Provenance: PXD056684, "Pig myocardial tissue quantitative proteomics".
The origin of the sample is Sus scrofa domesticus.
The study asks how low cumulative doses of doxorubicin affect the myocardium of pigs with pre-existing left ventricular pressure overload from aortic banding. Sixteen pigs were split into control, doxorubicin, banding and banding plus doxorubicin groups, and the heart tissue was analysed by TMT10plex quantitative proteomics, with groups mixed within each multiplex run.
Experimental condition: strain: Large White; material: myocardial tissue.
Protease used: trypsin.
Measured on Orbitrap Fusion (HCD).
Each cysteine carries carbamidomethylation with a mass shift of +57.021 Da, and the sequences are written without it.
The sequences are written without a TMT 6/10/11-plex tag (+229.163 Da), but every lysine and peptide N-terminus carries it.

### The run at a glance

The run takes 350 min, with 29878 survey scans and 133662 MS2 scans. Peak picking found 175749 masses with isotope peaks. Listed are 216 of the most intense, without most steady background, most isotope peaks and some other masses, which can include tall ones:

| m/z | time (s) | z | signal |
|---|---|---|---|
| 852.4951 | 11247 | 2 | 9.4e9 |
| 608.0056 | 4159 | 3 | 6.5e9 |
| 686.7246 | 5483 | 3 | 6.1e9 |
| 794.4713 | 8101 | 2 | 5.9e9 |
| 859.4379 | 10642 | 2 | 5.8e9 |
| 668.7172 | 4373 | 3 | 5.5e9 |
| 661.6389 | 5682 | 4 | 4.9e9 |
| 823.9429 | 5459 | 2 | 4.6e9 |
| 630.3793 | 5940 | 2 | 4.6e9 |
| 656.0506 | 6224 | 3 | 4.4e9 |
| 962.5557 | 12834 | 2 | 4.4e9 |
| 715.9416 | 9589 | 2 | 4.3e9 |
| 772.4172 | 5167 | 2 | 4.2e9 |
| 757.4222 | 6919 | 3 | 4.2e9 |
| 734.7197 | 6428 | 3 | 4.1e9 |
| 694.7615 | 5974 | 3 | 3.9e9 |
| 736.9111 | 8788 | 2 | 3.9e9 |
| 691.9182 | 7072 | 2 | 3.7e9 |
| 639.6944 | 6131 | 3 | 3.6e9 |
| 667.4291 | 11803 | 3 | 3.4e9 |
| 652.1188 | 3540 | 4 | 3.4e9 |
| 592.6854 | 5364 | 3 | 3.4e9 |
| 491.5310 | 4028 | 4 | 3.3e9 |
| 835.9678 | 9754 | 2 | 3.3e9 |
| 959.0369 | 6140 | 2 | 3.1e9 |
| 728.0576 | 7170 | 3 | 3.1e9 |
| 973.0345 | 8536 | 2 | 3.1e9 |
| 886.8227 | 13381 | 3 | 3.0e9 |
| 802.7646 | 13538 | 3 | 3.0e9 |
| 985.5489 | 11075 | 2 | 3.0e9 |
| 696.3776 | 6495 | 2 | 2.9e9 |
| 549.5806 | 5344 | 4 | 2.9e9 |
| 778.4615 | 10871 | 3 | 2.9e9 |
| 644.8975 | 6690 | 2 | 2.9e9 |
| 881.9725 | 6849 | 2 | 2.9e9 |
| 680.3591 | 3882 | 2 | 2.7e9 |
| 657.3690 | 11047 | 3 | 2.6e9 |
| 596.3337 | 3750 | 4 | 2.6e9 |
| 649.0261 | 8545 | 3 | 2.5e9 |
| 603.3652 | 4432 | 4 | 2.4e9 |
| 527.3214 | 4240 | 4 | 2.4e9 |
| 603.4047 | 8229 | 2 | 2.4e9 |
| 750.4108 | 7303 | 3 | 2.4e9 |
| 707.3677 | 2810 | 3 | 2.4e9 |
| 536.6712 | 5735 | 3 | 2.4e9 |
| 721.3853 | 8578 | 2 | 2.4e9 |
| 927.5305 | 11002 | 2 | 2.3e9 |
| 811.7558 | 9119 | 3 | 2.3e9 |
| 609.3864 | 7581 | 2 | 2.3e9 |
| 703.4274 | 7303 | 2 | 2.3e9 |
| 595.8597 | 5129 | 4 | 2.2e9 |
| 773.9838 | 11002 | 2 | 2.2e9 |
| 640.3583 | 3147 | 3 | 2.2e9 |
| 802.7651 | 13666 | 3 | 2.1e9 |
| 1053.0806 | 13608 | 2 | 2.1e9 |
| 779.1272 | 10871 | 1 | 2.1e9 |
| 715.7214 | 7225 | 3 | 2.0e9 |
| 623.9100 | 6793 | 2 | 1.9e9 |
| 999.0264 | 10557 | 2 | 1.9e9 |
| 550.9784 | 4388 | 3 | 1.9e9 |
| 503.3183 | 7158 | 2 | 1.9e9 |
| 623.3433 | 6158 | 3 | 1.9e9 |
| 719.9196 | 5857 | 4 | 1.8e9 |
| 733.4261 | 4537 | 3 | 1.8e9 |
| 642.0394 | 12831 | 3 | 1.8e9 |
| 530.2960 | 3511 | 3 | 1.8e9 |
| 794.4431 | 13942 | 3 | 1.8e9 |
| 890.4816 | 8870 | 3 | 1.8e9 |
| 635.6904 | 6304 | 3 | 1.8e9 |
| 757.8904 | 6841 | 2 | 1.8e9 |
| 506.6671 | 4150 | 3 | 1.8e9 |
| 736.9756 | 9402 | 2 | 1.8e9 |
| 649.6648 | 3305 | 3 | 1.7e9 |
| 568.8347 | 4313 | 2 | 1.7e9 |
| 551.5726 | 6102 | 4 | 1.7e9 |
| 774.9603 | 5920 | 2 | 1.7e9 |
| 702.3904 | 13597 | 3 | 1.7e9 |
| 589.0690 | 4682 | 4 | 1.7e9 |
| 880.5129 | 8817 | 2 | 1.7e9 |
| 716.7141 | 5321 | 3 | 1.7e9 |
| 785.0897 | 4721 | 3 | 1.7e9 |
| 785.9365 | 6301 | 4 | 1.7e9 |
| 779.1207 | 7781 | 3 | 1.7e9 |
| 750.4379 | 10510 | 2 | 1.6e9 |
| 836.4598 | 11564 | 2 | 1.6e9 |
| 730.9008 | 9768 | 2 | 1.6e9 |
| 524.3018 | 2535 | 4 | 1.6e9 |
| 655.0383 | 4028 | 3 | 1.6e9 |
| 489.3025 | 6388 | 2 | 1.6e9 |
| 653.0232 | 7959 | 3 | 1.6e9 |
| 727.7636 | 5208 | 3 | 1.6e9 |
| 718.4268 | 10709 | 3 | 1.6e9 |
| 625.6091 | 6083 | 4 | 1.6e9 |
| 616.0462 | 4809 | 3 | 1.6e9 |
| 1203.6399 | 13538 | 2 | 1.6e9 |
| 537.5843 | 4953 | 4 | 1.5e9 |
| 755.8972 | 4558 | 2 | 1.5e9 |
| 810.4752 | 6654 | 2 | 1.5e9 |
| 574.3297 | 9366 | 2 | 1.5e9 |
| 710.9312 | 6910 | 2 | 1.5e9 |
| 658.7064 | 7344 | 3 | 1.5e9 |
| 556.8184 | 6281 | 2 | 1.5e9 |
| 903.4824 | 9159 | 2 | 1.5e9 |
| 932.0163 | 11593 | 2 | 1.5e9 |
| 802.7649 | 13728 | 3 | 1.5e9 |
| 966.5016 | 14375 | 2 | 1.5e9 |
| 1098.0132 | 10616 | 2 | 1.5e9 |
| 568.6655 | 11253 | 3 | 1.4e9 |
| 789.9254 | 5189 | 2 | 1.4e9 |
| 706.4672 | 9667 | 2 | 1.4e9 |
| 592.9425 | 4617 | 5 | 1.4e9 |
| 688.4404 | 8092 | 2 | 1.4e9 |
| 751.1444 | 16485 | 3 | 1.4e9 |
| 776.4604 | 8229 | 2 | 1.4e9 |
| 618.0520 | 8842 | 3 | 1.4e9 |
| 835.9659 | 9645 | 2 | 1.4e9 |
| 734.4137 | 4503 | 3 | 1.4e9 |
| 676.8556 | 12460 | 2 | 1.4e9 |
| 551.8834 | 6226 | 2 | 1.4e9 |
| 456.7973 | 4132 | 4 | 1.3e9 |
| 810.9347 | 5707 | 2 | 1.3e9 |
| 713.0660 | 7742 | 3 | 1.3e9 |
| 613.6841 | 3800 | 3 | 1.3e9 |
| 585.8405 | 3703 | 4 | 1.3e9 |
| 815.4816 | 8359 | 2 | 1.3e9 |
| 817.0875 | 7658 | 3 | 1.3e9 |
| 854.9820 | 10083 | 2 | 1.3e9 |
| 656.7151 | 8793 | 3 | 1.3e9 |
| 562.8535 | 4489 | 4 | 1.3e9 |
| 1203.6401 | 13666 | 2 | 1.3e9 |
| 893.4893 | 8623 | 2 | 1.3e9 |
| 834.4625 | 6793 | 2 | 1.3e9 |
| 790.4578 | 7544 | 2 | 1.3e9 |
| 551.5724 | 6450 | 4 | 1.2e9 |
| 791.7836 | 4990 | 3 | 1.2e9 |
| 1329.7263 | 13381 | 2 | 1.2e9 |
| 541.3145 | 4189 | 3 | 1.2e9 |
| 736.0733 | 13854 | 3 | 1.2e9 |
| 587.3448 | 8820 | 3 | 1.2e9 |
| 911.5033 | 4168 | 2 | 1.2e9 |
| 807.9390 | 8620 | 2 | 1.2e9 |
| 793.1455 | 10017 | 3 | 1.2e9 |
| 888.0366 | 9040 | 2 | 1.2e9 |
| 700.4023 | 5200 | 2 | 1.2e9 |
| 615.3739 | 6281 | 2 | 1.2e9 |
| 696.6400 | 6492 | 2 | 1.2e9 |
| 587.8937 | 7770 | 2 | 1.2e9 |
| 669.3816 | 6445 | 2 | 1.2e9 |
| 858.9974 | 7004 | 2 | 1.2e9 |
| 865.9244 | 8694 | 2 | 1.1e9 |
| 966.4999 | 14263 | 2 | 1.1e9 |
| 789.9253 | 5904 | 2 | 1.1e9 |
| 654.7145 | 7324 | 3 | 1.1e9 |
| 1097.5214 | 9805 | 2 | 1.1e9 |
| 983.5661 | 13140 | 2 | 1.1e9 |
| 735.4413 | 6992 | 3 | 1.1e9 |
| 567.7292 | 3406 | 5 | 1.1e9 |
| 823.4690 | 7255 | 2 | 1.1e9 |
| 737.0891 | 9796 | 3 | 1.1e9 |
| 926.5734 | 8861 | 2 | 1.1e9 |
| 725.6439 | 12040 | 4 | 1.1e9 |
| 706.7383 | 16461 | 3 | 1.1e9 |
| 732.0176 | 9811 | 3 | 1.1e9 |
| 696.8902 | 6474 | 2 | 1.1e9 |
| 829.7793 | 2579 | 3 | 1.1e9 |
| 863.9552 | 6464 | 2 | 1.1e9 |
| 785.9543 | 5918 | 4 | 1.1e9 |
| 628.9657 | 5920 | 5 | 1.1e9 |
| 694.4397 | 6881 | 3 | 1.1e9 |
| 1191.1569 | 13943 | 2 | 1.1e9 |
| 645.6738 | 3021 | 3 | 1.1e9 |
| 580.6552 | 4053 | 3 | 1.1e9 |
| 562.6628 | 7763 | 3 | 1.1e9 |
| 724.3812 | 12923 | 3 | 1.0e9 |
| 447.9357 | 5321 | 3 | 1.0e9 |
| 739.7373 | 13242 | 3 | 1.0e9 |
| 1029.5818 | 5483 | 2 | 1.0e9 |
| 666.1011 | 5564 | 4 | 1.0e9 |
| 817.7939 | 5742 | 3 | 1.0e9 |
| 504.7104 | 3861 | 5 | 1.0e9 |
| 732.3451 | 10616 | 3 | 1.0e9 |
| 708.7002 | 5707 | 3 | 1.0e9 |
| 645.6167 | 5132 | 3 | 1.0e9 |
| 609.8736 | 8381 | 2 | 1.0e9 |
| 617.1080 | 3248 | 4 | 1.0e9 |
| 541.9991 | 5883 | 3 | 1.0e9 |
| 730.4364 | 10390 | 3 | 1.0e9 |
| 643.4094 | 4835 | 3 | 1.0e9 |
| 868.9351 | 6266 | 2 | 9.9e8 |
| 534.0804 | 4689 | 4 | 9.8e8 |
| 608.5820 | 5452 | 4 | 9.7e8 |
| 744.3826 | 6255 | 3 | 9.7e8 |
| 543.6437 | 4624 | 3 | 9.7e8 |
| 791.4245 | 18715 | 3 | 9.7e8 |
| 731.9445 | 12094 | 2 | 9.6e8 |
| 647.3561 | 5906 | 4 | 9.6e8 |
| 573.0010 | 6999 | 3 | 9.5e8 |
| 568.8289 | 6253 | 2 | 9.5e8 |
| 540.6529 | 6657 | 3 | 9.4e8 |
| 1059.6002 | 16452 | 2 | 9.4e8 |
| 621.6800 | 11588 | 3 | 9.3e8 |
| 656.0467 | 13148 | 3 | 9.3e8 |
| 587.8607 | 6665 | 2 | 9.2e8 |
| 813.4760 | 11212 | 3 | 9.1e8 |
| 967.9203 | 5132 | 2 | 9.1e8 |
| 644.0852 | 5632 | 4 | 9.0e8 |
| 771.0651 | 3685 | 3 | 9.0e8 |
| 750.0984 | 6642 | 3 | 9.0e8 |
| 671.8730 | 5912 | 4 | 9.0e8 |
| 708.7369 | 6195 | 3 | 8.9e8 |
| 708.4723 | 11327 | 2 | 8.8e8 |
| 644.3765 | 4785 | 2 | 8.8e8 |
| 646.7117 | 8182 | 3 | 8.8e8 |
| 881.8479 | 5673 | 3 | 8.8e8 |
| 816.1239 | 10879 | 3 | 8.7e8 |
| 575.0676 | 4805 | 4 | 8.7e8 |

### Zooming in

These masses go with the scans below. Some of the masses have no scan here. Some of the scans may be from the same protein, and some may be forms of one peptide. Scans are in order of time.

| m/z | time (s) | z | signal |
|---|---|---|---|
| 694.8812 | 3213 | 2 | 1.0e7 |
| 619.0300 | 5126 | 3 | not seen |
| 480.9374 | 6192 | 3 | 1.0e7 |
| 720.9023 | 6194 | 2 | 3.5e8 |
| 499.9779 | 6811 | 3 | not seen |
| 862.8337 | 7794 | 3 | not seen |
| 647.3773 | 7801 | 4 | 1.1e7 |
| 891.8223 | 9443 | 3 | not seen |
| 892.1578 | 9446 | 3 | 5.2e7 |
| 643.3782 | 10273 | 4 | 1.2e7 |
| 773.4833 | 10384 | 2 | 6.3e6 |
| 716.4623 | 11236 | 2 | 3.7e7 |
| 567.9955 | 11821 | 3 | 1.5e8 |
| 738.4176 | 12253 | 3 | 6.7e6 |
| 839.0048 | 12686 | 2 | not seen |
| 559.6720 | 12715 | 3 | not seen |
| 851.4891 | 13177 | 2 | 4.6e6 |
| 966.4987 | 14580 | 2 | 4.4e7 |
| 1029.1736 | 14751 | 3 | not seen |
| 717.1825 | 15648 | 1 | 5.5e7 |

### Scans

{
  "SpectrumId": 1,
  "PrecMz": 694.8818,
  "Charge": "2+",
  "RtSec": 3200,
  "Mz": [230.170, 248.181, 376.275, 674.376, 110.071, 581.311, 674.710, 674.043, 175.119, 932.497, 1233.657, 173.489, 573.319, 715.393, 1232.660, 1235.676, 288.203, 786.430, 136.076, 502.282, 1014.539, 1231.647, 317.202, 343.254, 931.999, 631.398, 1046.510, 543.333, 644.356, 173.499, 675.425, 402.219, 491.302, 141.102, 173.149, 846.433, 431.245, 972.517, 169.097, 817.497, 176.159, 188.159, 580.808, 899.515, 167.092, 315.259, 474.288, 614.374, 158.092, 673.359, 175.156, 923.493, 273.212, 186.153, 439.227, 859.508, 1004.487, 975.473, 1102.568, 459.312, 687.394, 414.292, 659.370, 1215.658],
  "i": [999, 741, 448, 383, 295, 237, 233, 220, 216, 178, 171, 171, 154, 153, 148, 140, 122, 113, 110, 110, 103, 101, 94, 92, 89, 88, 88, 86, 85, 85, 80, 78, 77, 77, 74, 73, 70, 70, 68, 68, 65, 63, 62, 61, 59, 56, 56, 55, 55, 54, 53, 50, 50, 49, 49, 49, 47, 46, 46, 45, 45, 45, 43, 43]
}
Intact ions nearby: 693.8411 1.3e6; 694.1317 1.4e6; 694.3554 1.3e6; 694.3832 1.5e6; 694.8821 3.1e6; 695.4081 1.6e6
Peak annotations:
y1-NH3 158.092
y1 175.119
tag ion 230.170
y2 288.203
a1 315.259
b1 343.254
b2 414.292
b3 543.333
b4 614.374
y7 846.433
b7 972.517
y8 975.473
y9 1046.510
Plausible peptides:
#1 LAEAQTEELR | 0.90
Protein: Diablo IAP-binding mitochondrial protein (A0A8D1YPH8)
Looks chimeric with: SNAAAAALDK/2 at m/z 695.41, with y1 376.275, b2 431.245, y2 491.302, b3 502.282, b4 573.319, b5 644.356, y4 675.425, b6 715.393, b7 786.430, y6 817.497, b8 899.515, b9 1014.539

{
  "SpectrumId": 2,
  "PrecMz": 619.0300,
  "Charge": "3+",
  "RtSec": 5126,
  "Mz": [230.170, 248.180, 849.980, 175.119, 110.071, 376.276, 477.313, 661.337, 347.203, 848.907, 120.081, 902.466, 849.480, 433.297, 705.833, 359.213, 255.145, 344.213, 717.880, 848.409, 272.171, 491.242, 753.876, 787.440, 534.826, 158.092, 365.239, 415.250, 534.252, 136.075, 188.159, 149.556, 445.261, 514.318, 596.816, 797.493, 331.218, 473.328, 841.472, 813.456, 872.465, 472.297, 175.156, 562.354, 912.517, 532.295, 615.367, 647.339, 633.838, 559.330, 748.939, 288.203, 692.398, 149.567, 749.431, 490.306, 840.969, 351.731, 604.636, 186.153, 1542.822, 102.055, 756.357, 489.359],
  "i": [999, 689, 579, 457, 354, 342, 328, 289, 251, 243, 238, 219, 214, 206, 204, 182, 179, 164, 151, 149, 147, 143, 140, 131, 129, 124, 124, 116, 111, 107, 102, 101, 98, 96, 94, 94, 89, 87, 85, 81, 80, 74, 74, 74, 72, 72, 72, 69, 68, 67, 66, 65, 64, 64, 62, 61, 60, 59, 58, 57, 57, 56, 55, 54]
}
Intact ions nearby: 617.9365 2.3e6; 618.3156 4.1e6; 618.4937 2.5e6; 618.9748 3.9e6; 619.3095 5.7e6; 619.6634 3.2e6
Peak annotations:
imm(E) 102.055
imm(Y) 136.075
tag ion 230.170
a1 331.218
b1 359.213
y1 376.276
y2 433.297
b2 472.297
y4^2 477.313
y5^2 534.826
b3 559.330
y8^2 692.398
y9^2 748.939
b5 787.440
b6 902.466
Plausible peptides:
#1 ELSLDDYKGK | 0.99
Protein: Thioredoxin-dependent peroxide reductase, mitochondrial (PRDX3, A0A8D1EPU4)

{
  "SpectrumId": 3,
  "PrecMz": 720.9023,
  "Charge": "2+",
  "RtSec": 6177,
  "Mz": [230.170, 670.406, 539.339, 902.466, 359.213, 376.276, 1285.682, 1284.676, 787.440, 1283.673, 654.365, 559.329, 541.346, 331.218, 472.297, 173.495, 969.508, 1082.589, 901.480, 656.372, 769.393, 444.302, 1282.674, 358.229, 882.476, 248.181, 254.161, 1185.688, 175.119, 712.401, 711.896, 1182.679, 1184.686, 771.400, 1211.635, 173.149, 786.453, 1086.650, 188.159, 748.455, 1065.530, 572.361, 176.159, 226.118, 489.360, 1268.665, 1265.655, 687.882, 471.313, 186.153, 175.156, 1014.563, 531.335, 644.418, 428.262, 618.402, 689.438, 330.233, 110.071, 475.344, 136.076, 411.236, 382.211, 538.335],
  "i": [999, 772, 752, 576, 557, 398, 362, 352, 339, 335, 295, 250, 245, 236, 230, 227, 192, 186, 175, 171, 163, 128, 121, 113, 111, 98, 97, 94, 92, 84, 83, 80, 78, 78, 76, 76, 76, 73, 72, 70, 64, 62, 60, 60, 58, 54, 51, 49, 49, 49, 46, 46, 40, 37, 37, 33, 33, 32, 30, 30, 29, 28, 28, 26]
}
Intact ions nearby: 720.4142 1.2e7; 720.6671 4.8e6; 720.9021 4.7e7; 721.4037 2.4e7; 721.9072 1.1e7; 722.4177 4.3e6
Against scan 2, this peptide measures about 414.28 Da lighter. Shared peaks include scan 2's b1, b2, b3, b5, b6 and y1.
Peak annotations:
imm(Y) 136.076
tag ion 230.170
a1 331.218
b1 359.213
y1 376.276
a2 444.302
b2 472.297
a3 531.335
y2 539.339
b3 559.329
y3 654.365
prec-H2O^2 711.896
prec-H2O^2 M+1 712.401
y4 769.393
b5 787.440
y5 882.476
b6 902.466
y6 969.508
b7 1065.530
y7 1082.589
Plausible peptides:
#1 ELSLDDYK | 0.99
Protein: Thioredoxin-dependent peroxide reductase, mitochondrial (PRDX3, A0A8D1EPU4)

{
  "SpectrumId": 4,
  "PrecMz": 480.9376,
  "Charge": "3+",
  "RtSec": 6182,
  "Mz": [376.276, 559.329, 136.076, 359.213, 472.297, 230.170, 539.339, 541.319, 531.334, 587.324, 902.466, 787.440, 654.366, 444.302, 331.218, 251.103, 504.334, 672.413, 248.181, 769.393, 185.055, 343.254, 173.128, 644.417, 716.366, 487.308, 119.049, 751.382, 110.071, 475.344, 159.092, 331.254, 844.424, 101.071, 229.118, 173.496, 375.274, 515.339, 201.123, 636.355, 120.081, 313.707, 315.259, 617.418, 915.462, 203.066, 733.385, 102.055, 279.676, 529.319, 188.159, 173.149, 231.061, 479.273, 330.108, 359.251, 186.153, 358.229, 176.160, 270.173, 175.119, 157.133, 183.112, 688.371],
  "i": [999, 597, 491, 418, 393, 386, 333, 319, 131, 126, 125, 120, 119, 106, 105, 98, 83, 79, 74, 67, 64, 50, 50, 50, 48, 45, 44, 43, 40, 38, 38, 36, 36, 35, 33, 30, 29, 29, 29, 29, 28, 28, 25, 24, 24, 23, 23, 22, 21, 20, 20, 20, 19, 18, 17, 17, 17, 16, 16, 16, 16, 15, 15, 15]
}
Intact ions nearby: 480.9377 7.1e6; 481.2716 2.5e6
Same neutral mass as scan 3, at another charge and at about the same time. The peaks in common include scan 3's b2, b3, b5, b6, y1, y2, y3 and y4.
Peak annotations:
imm(E) 102.055
imm(Y) 136.076
internal-LS-CO 173.128
internal-LS-H2O 183.112
internal-LS 201.123
internal-DD-CO 203.066
internal-LD 229.118
tag ion 230.170
internal-DD 231.061
y2^2 270.173
a1 331.218
b1 359.213
y1-NH3 359.251
y1 376.276
a2 444.302
b2 472.297
a3 531.334
y2 539.339
b3-H2O 541.319
b3 559.329
y3-H2O 636.355
a4 644.417
y3 654.366
b4 672.413
y4-H2O 751.382
y4 769.393
b5 787.440
b6 902.466
Plausible peptides:
#1 ELSLDDYK | 0.99
Protein: Thioredoxin-dependent peroxide reductase, mitochondrial (PRDX3, A0A8D1EPU4)
Looks chimeric with: IEDEQALGSQLQK/4 at m/z 480.02, with y2 504.334, b3 587.324, y3 617.418, b4 716.366, b5 844.424, b6 915.462

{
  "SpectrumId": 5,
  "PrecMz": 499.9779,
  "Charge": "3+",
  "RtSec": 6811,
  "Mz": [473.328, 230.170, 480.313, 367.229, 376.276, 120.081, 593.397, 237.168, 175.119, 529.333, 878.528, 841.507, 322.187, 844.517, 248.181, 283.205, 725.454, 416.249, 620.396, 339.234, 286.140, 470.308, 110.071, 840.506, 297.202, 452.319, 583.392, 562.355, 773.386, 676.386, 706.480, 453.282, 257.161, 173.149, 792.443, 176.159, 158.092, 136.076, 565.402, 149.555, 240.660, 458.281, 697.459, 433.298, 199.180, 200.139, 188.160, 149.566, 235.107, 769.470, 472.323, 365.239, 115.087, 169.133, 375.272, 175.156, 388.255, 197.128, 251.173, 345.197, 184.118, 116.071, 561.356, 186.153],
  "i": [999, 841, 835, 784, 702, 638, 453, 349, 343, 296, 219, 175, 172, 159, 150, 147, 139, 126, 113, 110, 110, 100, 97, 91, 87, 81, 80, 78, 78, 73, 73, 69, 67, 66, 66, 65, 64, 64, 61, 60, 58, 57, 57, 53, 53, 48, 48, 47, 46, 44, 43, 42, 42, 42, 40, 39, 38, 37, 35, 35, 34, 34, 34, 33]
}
Peak annotations:
imm(H) 110.071
imm(F) 120.081
b1^2 184.118
tag ion 230.170
y2^2 237.168
b2^2 240.660
internal-LGD 286.140
b3^2 297.202
a1 339.234
b1 367.229
y1 376.276
a2 452.319
y2 473.328
b2 480.313
a3 565.402
b3 593.397
y3 620.396
b4 706.480
y5 792.443
b6 878.528
Plausible peptides:
#1 HLLLGDFPK | 0.99
Protein: Lysocardiolipin acyltransferase 1 (LCLAT1, A0A287A6R9)

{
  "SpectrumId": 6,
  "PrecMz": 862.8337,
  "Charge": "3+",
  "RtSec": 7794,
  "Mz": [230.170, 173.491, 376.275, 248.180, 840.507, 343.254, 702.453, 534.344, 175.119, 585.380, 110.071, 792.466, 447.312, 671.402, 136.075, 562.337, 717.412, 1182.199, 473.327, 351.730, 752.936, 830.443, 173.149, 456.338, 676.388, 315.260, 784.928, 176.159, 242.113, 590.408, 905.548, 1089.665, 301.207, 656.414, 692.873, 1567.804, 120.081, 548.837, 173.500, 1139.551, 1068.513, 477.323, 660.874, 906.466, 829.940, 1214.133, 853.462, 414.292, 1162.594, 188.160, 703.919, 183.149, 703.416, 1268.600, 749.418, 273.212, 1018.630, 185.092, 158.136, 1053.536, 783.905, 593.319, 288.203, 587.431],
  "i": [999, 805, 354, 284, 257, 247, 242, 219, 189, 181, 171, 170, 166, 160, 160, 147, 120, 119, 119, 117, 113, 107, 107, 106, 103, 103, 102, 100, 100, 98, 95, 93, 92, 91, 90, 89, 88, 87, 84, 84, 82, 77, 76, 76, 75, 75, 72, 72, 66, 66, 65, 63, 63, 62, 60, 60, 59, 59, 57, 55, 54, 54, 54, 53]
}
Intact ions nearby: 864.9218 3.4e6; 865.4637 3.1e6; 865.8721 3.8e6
Peak annotations:
imm(H) 110.071
tag ion 230.170
b2^2 351.730
y1 376.275
y2 477.323
b7^2 562.337
b1 587.431
y3 590.408
b9^2 692.873
b2 702.453
b10^2 749.418
b11^2 784.928
y5 792.466
y6 905.548
y7 1018.630
y8 1089.665
Plausible peptides:
#1 KN(+0.98)GGLGHM(+15.99)NIALLSDLTK | 0.99
Protein: Thioredoxin-dependent peroxide reductase, mitochondrial (PRDX3, A0A8D1EPU4)

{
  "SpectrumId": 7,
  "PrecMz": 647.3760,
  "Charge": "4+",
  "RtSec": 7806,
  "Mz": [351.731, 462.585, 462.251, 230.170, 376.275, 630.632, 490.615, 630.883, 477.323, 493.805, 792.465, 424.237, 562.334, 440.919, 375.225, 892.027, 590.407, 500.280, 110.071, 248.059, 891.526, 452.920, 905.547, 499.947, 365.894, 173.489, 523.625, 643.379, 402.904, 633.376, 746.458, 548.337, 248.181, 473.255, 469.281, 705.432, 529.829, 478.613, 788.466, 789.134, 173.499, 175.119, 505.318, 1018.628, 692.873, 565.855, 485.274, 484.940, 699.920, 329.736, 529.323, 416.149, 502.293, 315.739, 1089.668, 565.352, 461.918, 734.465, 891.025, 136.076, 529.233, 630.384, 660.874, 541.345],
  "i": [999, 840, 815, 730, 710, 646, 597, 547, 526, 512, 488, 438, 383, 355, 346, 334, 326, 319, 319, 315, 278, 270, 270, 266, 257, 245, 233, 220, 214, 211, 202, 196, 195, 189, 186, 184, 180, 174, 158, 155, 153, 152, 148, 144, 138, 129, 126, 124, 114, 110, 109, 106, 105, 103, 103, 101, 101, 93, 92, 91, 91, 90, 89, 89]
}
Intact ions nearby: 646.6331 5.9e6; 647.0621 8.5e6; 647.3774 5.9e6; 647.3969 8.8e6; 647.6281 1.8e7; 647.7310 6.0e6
Same neutral mass as scan 6, in a different charge state and at about the same time. Shared peaks include that scan's b9^2, y1, y2, y3, y5, y6, y7 and y8.
Peak annotations:
imm(H) 110.071
tag ion 230.170
b2^2 351.731
b7^3 375.225
y1 376.275
b8^3 424.237
b9^3 462.251
b9^3 M+1 462.585
y2 477.323
b6^2 493.805
b10^3 499.947
b10^3 M+1 500.280
b11^3 523.625
b7^2 562.334
y3 590.407
b9^2 692.873
y4 705.432
y5 792.465
y6 905.547
y7 1018.628
y8 1089.668
Plausible peptides:
#1 KN(+0.98)GGLGHM(+15.99)NIALLSDLTK | 0.99
Protein: Thioredoxin-dependent peroxide reductase, mitochondrial (PRDX3, A0A8D1EPU4)

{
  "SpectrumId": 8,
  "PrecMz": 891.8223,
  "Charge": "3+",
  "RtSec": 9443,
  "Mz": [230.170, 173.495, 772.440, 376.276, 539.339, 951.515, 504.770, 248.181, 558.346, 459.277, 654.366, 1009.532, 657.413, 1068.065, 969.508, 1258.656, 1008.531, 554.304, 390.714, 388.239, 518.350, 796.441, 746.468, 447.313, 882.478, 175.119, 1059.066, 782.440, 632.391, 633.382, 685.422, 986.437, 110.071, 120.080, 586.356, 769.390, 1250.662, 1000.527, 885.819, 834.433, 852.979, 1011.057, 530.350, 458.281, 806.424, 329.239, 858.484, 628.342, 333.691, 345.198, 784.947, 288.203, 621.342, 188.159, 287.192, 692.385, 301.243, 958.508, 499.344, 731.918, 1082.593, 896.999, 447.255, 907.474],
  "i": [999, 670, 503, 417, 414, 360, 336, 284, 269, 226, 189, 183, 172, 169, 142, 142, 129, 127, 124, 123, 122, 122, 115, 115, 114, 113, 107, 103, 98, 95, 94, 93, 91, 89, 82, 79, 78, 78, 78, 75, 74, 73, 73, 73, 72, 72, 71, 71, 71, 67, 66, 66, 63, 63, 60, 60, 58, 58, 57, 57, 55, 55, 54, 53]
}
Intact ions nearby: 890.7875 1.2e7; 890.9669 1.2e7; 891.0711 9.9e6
Against scan 4, the neutral mass is about 1232.65 Da heavier. The peaks in common include that scan's y1, y2, y3 and y4.
Peak annotations:
imm(F) 120.080
tag ion 230.170
b1 287.192
y1 376.276
b2 388.239
b3 459.277
a4 530.350
y2 539.339
b4 558.346
y3 654.366
b5 657.413
b10^2 731.918
y4 769.390
b6 772.440
y9^2 784.947
b11^2 796.441
b12^2 852.979
y10^2 858.484
y5 882.478
prec-H2O^3 885.819
y12^2 951.515
b8 958.508
y6 969.508
b16-H2O^2 1059.066
b16^2 1068.065
y7 1082.593
Plausible peptides:
#1 GTAVVN(+0.98)GEFKELSLDDYK | 0.99
Protein: Thioredoxin-dependent peroxide reductase, mitochondrial (PRDX3, A0A8D1EPU4)

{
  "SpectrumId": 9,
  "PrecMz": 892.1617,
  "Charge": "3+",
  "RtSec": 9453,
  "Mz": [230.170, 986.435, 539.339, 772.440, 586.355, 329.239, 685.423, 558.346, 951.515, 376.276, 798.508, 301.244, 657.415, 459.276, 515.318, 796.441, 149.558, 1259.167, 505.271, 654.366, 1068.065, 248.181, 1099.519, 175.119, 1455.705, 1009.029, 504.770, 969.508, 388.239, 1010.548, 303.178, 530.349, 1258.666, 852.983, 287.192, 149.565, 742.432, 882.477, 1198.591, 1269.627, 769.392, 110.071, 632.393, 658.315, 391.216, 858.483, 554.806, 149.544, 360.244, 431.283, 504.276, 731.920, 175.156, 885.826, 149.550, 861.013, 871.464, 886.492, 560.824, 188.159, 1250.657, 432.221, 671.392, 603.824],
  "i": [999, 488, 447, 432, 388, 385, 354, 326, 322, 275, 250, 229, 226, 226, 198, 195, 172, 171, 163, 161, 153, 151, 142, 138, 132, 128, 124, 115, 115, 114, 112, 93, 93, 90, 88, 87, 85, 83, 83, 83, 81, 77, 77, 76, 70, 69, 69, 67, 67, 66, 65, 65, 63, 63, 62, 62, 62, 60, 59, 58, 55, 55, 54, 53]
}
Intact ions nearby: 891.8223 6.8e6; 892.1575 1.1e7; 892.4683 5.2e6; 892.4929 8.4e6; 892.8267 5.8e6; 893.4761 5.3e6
Peak annotations:
tag ion 230.170
b1 287.192
a2 360.244
y1 376.276
b2 388.239
a3 431.283
b3 459.276
a4 530.349
y2 539.339
b4 558.346
y3 654.366
b5 657.415
b10^2 731.920
y4 769.392
b6 772.440
b11^2 796.441
b12^2 852.983
y10^2 858.483
y5 882.477
prec-H2O^3 885.826
y12^2 951.515
y6 969.508
y13^2 1009.029
b15^2 1010.548
b16^2 1068.065
Plausible peptides:
#1 GTAVVN(+0.98)GEFKELSLDDYK as its M+1 isotope | 0.90
Protein: Thioredoxin-dependent peroxide reductase, mitochondrial (PRDX3, A0A8D1EPU4)

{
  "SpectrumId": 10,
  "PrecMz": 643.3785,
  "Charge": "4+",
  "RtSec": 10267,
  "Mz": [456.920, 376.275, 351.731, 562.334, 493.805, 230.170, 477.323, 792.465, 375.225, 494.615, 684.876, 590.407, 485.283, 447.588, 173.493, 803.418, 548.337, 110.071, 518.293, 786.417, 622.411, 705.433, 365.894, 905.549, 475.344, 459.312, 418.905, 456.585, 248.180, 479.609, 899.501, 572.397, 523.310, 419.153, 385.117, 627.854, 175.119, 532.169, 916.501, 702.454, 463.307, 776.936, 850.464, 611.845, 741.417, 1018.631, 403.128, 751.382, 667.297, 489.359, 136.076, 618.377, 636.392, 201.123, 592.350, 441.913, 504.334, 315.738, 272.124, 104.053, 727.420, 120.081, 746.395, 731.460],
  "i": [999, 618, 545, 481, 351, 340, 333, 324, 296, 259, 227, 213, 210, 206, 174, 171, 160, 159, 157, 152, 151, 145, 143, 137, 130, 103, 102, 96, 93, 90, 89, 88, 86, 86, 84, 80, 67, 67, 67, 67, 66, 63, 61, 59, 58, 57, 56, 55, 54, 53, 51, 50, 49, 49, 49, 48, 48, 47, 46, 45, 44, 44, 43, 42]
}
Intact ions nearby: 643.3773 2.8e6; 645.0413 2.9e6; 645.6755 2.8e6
Relative to scan 7, this peptide measures about 15.99 Da lighter. Recurring here: scan 7's b7^3, y1, y2, y3, y4, y5, y6 and y7. Moved by the same mass, divided by the ion's charge: that scan's b8^3 to 418.905, b9^2 to 684.876, b9^3 to 456.920, b10^3 to 494.615, b11^3 to 518.293.
Peak annotations:
imm(M) 104.053
imm(H) 110.071
internal-LS 201.123
tag ion 230.170
b2^2 351.731
b7^3 375.225
y1 376.275
b8^3 418.905
b9^3 456.920
y2-H2O 459.312
y2 477.323
b6^2 493.805
b10^3 494.615
b11^3 518.293
b7^2 562.334
y3-H2O 572.397
y3 590.407
b8^2 627.854
b9^2 684.876
b2 702.454
y4 705.433
b10^2 741.417
b11^2 776.936
y5 792.465
y6 905.549
y7 1018.631
Plausible peptides:
#1 KN(+0.98)GGLGHMNIALLSDLTK | 0.99
Protein: Thioredoxin-dependent peroxide reductase, mitochondrial (PRDX3, A0A8D1EPU4)

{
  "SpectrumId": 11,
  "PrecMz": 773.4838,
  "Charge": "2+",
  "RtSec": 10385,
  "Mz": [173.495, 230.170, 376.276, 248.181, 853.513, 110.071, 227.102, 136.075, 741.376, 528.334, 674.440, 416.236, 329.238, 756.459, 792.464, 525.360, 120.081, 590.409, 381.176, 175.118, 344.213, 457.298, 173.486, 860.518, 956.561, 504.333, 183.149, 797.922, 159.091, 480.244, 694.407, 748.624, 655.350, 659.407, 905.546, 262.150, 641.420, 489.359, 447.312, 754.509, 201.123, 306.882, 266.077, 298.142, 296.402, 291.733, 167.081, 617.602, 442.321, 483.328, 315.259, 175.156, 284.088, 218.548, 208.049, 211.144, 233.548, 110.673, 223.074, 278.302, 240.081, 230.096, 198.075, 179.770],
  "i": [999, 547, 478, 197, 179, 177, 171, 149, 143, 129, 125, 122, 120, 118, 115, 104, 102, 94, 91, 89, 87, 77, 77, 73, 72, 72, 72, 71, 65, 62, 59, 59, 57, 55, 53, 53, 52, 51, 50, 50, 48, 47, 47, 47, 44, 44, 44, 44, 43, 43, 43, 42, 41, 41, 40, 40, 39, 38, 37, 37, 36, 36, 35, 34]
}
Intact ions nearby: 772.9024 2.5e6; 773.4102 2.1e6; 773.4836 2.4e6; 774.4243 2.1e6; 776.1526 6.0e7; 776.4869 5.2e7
Compared with scan 10, this peptide measures about 1024.53 Da lighter. Shared peaks include scan 10's y1, y3, y5 and y6.
Peak annotations:
tag ion 230.170
b1 344.213
y1 376.276
b2 457.298
b3 528.334
y3 590.409
b4 641.420
b5 754.509
y5 792.464
y6 905.546
b7 956.561
Plausible peptides:
#1 NIALLSDLTK | 0.98
Protein: Thioredoxin-dependent peroxide reductase, mitochondrial (PRDX3, A0A8D1EPU4)

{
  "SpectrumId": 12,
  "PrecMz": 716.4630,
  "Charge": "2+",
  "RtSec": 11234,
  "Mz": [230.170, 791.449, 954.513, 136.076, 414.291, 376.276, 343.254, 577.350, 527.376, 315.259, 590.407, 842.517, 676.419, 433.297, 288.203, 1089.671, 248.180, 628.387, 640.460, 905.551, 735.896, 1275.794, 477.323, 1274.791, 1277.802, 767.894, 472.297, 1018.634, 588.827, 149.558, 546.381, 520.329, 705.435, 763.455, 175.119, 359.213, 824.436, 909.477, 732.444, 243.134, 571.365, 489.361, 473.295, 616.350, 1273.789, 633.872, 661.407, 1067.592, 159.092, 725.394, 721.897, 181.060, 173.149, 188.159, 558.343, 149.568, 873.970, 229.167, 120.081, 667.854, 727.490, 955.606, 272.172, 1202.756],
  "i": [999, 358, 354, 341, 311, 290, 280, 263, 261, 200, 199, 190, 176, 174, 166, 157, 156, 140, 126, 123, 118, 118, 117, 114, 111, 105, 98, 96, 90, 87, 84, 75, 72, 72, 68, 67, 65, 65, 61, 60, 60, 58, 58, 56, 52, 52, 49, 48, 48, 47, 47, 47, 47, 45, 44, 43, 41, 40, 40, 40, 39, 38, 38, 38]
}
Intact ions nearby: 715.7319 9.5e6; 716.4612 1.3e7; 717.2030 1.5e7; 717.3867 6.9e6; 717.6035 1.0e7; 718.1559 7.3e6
Against scan 11, the neutral mass is about 114.04 Da lighter. The peaks in common include scan 11's y1, y3 and y6. Moved by the same mass: that scan's b2 to 343.254 (b1 here), b3 to 414.291 (b2 here), b4 to 527.376 (b3 here), b5 to 640.460 (b4 here), b7 to 842.517 (b6 here).
Peak annotations:
tag ion 230.170
a1 315.259
b1 343.254
y1 376.276
b2 414.291
y2 477.323
b3 527.376
y3 590.407
b4 640.460
y4 705.435
b5 727.490
b6 842.517
y6 905.551
b7 955.606
y7 1018.634
y8 1089.671
Plausible peptides:
#1 IALLSDLTK | 0.99
Protein: Thioredoxin-dependent peroxide reductase, mitochondrial (PRDX3, A0A8D1EPU4)

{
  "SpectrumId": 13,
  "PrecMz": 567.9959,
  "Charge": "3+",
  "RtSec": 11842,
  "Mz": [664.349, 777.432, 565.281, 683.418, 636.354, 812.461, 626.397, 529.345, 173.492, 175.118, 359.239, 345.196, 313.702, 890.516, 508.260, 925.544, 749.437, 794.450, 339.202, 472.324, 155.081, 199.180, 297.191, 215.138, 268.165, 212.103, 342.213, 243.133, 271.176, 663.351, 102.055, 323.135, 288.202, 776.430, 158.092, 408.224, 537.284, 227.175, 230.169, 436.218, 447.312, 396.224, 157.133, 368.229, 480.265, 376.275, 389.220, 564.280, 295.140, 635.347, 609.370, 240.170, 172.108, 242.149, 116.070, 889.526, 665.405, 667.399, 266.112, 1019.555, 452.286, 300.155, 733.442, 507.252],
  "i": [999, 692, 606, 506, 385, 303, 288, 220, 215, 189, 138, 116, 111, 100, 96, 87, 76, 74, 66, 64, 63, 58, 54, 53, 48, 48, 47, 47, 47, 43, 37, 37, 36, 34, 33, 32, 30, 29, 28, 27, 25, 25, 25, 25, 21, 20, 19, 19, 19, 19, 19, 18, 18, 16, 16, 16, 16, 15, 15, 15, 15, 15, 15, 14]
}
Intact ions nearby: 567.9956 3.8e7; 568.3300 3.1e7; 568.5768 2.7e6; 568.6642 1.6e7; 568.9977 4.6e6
Peak annotations:
imm(E) 102.055
internal-GP 155.081
y1-NH3 158.092
y1 175.118
internal-LL-CO 199.180
internal-GPG 212.103
internal-LE-CO 215.138
internal-LL 227.175
tag ion 230.169
internal-GLA 242.149
internal-LE 243.133
internal-PGL 268.165
y2-NH3 271.176
y2 288.202
internal-LEG 300.155
y6^2 313.702
internal-PGLA 339.202
y7^2 342.213
b1 345.196
y3 359.239
internal-PGLAL 452.286
y4 472.324
a2 480.265
b2 508.260
y5 529.345
a3 537.284
b3 565.281
y6-NH3 609.370
y6 626.397
a4 636.354
b4 664.349
y7 683.418
a5 749.437
b5 777.432
y8-H2O 794.450
y8 812.461
b6 890.516
y9 925.544
b7 1019.555
Plausible peptides:
#1 DYGVLLEGPGLALR | 0.99
Protein: Thioredoxin-dependent peroxide reductase, mitochondrial (PRDX3, A0A8D1EPU4)

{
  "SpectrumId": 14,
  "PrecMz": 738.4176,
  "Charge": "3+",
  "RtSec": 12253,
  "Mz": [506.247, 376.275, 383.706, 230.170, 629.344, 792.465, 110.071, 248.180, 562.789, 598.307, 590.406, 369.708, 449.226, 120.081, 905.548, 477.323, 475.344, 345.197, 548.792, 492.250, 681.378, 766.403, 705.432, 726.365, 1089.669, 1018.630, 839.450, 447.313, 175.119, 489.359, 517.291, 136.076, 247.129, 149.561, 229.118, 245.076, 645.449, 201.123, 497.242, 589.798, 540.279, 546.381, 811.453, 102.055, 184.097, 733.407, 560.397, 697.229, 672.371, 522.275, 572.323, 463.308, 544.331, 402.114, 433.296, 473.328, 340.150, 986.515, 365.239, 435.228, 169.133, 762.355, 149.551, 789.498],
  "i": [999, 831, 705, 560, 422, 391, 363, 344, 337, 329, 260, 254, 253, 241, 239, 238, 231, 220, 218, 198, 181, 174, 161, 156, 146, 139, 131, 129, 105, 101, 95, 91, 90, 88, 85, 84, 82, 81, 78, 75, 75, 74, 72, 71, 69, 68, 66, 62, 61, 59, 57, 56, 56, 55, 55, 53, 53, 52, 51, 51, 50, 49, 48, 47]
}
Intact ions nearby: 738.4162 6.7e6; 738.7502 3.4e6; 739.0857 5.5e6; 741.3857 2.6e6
Relative to scan 10, the neutral mass is about 357.25 Da lighter. Shared peaks include scan 10's y1, y2, y3, y4, y5, y6 and y7. Moved by the same mass, divided by the ion's charge: scan 10's b2 to 345.197 (b1 here), b7^2 to 383.706 (b6^2 here), b8^2 to 449.226 (b7^2 here), b9^2 to 506.247 (b8^2 here), b10^2 to 562.789 (b9^2 here).
Peak annotations:
imm(H) 110.071
internal-LS 201.123
internal-DL 229.118
tag ion 230.170
b1 345.197
y1 376.275
b6^2 383.706
b7^2 449.226
y2 477.323
b8-H2O^2 497.242
b8^2 506.247
a4 544.331
b9^2 562.789
b4 572.323
b10-NH3^2 589.798
y3 590.406
b10^2 598.307
b5 629.344
y4 705.432
b6 766.403
y5 792.465
y6 905.548
y7 1018.630
y8 1089.669
Plausible peptides:
#1 N(+0.98)GGLGHMNIALLSDLTK | 0.99
Protein: Thioredoxin-dependent peroxide reductase, mitochondrial (PRDX3, A0A8D1EPU4)

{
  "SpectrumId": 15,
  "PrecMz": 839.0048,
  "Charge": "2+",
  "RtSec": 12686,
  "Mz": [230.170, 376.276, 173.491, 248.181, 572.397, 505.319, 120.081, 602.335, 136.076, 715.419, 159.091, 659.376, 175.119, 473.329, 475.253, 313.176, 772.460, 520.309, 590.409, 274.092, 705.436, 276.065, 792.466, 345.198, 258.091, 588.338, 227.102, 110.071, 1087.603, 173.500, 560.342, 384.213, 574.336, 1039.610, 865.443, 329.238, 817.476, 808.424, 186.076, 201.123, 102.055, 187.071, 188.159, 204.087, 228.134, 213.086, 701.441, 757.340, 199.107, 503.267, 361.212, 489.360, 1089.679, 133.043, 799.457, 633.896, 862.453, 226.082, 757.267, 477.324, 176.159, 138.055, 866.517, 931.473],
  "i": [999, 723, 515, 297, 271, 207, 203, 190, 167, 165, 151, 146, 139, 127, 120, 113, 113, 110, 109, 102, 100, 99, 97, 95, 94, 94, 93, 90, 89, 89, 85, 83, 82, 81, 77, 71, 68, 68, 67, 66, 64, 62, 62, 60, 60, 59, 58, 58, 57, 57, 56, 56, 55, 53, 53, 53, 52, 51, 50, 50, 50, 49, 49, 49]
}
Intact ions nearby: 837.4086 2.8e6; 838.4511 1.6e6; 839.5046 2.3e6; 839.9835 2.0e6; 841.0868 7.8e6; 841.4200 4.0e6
Compared with scan 11, this peptide measures about 131.04 Da heavier. The peaks in common include that scan's y1, y3 and y5. Moved by the same mass: scan 11's b1 to 475.253 (b2 here), b2 to 588.338 (b3 here), b3 to 659.376 (b4 here), b4 to 772.460 (b5 here), b7 to 1087.603 (b8 here).
Peak annotations:
tag ion 230.170
b1 361.212
y1 376.276
b2 475.253
y2 477.324
a3 560.342
y3-H2O 572.397
b3 588.338
y3 590.409
b4 659.376
y4 705.436
b5 772.460
y5 792.466
b8 1087.603
y8 1089.679
Plausible peptides:
#1 MNIALLSDLTK | 0.99
Protein: Thioredoxin-dependent peroxide reductase, mitochondrial (PRDX3, A0A8D1EPU4)

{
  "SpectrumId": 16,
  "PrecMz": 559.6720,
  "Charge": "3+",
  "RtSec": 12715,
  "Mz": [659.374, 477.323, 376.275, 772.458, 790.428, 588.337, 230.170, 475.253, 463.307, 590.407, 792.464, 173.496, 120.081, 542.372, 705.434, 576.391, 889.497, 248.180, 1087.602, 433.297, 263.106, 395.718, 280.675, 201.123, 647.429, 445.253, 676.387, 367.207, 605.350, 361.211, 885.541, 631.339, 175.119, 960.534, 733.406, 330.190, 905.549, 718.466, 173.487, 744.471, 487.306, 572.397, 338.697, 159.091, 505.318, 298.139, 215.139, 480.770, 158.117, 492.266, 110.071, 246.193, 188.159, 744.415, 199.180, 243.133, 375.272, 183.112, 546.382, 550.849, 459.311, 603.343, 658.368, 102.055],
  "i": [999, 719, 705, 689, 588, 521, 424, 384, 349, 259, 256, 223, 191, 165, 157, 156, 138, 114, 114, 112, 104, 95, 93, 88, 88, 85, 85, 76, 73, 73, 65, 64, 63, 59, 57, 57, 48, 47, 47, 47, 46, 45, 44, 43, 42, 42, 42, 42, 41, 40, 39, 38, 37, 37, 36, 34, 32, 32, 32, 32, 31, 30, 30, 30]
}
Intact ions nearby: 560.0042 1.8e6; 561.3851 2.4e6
Same neutral mass as scan 15, at another charge and at about the same time. Recurring here: that scan's b4, b5, b8, y1, y2, y3, y4 and y5.
Peak annotations:
internal-LS-H2O 183.112
internal-LS 201.123
internal-LT 215.139
tag ion 230.170
b1 361.211
y1 376.275
y2-H2O 459.311
b2 475.253
y2 477.323
y3-H2O 572.397
b3 588.337
y3 590.407
b4 659.374
y4 705.434
b5 772.458
y5 792.464
b6 885.541
y6 905.549
b8 1087.602
Plausible peptides:
#1 MNIALLSDLTK | 0.99
Protein: Thioredoxin-dependent peroxide reductase, mitochondrial (PRDX3, A0A8D1EPU4)

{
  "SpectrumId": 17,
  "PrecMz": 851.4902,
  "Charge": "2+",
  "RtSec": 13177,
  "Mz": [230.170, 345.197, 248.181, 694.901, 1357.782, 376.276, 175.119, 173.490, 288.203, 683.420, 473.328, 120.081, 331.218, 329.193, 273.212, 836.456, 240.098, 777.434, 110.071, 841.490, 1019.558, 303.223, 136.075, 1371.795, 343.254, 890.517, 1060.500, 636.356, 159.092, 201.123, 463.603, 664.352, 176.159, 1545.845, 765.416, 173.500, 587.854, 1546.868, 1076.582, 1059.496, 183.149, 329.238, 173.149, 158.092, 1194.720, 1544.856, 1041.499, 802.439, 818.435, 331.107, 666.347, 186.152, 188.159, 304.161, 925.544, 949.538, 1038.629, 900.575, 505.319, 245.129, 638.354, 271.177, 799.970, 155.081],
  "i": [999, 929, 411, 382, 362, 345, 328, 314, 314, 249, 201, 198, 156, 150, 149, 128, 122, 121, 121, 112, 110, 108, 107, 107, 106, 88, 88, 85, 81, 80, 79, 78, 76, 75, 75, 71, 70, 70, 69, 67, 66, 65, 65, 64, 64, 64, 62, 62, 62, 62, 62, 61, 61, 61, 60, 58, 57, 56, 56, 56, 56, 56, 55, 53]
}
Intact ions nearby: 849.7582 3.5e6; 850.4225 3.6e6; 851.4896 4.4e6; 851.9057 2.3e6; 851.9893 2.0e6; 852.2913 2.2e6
Same neutral mass as scan 13, at another charge, but 22 min later. The peaks in common include scan 13's b4, b5, b6, b7, y1, y2, y7 and y9.
Peak annotations:
imm(Y) 136.075
y1-NH3 158.092
y1 175.119
tag ion 230.170
y2-NH3 271.177
y2 288.203
b1 345.197
a4 636.356
b4 664.352
y7 683.420
b5 777.434
b6 890.517
y9 925.544
b7 1019.558
y10 1038.629
b8 1076.582
y12 1194.720
y13 1357.782
Plausible peptides:
#1 DYGVLLEGPGLALR | 0.99
Protein: Thioredoxin-dependent peroxide reductase, mitochondrial (PRDX3, A0A8D1EPU4)

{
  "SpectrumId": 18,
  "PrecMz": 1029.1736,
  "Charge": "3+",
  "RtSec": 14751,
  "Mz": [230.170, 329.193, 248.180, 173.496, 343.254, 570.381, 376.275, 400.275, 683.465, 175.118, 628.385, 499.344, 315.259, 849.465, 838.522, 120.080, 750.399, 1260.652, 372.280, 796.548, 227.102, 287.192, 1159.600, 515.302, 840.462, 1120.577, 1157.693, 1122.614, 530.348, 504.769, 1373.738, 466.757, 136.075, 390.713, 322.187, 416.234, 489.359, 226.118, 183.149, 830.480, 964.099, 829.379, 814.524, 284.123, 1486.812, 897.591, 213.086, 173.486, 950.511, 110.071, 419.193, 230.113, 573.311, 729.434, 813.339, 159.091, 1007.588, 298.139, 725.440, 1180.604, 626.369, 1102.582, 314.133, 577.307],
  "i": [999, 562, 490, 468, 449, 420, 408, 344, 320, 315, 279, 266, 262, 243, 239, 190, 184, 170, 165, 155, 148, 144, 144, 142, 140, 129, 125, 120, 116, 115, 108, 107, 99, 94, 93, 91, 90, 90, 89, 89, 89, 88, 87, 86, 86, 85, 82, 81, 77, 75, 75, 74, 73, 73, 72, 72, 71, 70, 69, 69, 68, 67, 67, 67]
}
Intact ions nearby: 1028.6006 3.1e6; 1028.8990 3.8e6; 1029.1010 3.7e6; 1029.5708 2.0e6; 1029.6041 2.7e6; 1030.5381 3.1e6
Peak annotations: none made
Plausible peptides: unassigned
Some peaks fit a peptide that may have been co-isolated: GLVAIITGGASGLGLATAER/2 at m/z 1028.60, with y1 175.118, b2 400.275, b3 499.344, b4 570.381, b5 683.465, b6 796.548, y12 1102.582, y13 1159.600, y14 1260.652, y15 1373.738

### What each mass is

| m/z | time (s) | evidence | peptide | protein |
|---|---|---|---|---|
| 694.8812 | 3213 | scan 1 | LAEAQTEELR | Diablo IAP-binding mitochondrial protein (A0A8D1YPH8) |
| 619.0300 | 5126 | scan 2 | ELSLDDYKGK | PRDX3 |
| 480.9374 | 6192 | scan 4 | ELSLDDYK | PRDX3 |
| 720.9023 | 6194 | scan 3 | ELSLDDYK | PRDX3 |
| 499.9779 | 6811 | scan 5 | HLLLGDFPK | LCLAT1 |
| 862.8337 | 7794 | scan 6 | KN(+0.98)GGLGHM(+15.99)NIALLSDLTK | PRDX3 |
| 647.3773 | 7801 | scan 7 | KN(+0.98)GGLGHM(+15.99)NIALLSDLTK | PRDX3 |
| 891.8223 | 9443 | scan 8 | GTAVVN(+0.98)GEFKELSLDDYK | PRDX3 |
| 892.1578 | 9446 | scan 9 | GTAVVN(+0.98)GEFKELSLDDYK as its M+1 isotope | PRDX3 |
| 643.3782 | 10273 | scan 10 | KN(+0.98)GGLGHMNIALLSDLTK | PRDX3 |
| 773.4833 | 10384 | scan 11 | NIALLSDLTK | PRDX3 |
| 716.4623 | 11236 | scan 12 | IALLSDLTK | PRDX3 |
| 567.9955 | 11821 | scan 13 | DYGVLLEGPGLALR | PRDX3 |
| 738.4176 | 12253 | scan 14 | N(+0.98)GGLGHMNIALLSDLTK | PRDX3 |
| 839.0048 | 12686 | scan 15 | MNIALLSDLTK | PRDX3 |
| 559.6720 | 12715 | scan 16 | MNIALLSDLTK | PRDX3 |
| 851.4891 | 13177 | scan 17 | DYGVLLEGPGLALR | PRDX3 |
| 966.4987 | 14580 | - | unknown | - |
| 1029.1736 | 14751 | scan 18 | unknown | - |
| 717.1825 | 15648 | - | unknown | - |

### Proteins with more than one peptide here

- Scans 2, 3, 4, 6, 7, 8, 9, 10, 11, 12, 13, 14, 15, 16 and 17: 9 peptides of Thioredoxin-dependent peroxide reductase, mitochondrial (PRDX3, A0A8D1EPU4). These scans cover residues 80-99, 155-172 and 177-190 of its 262 residues.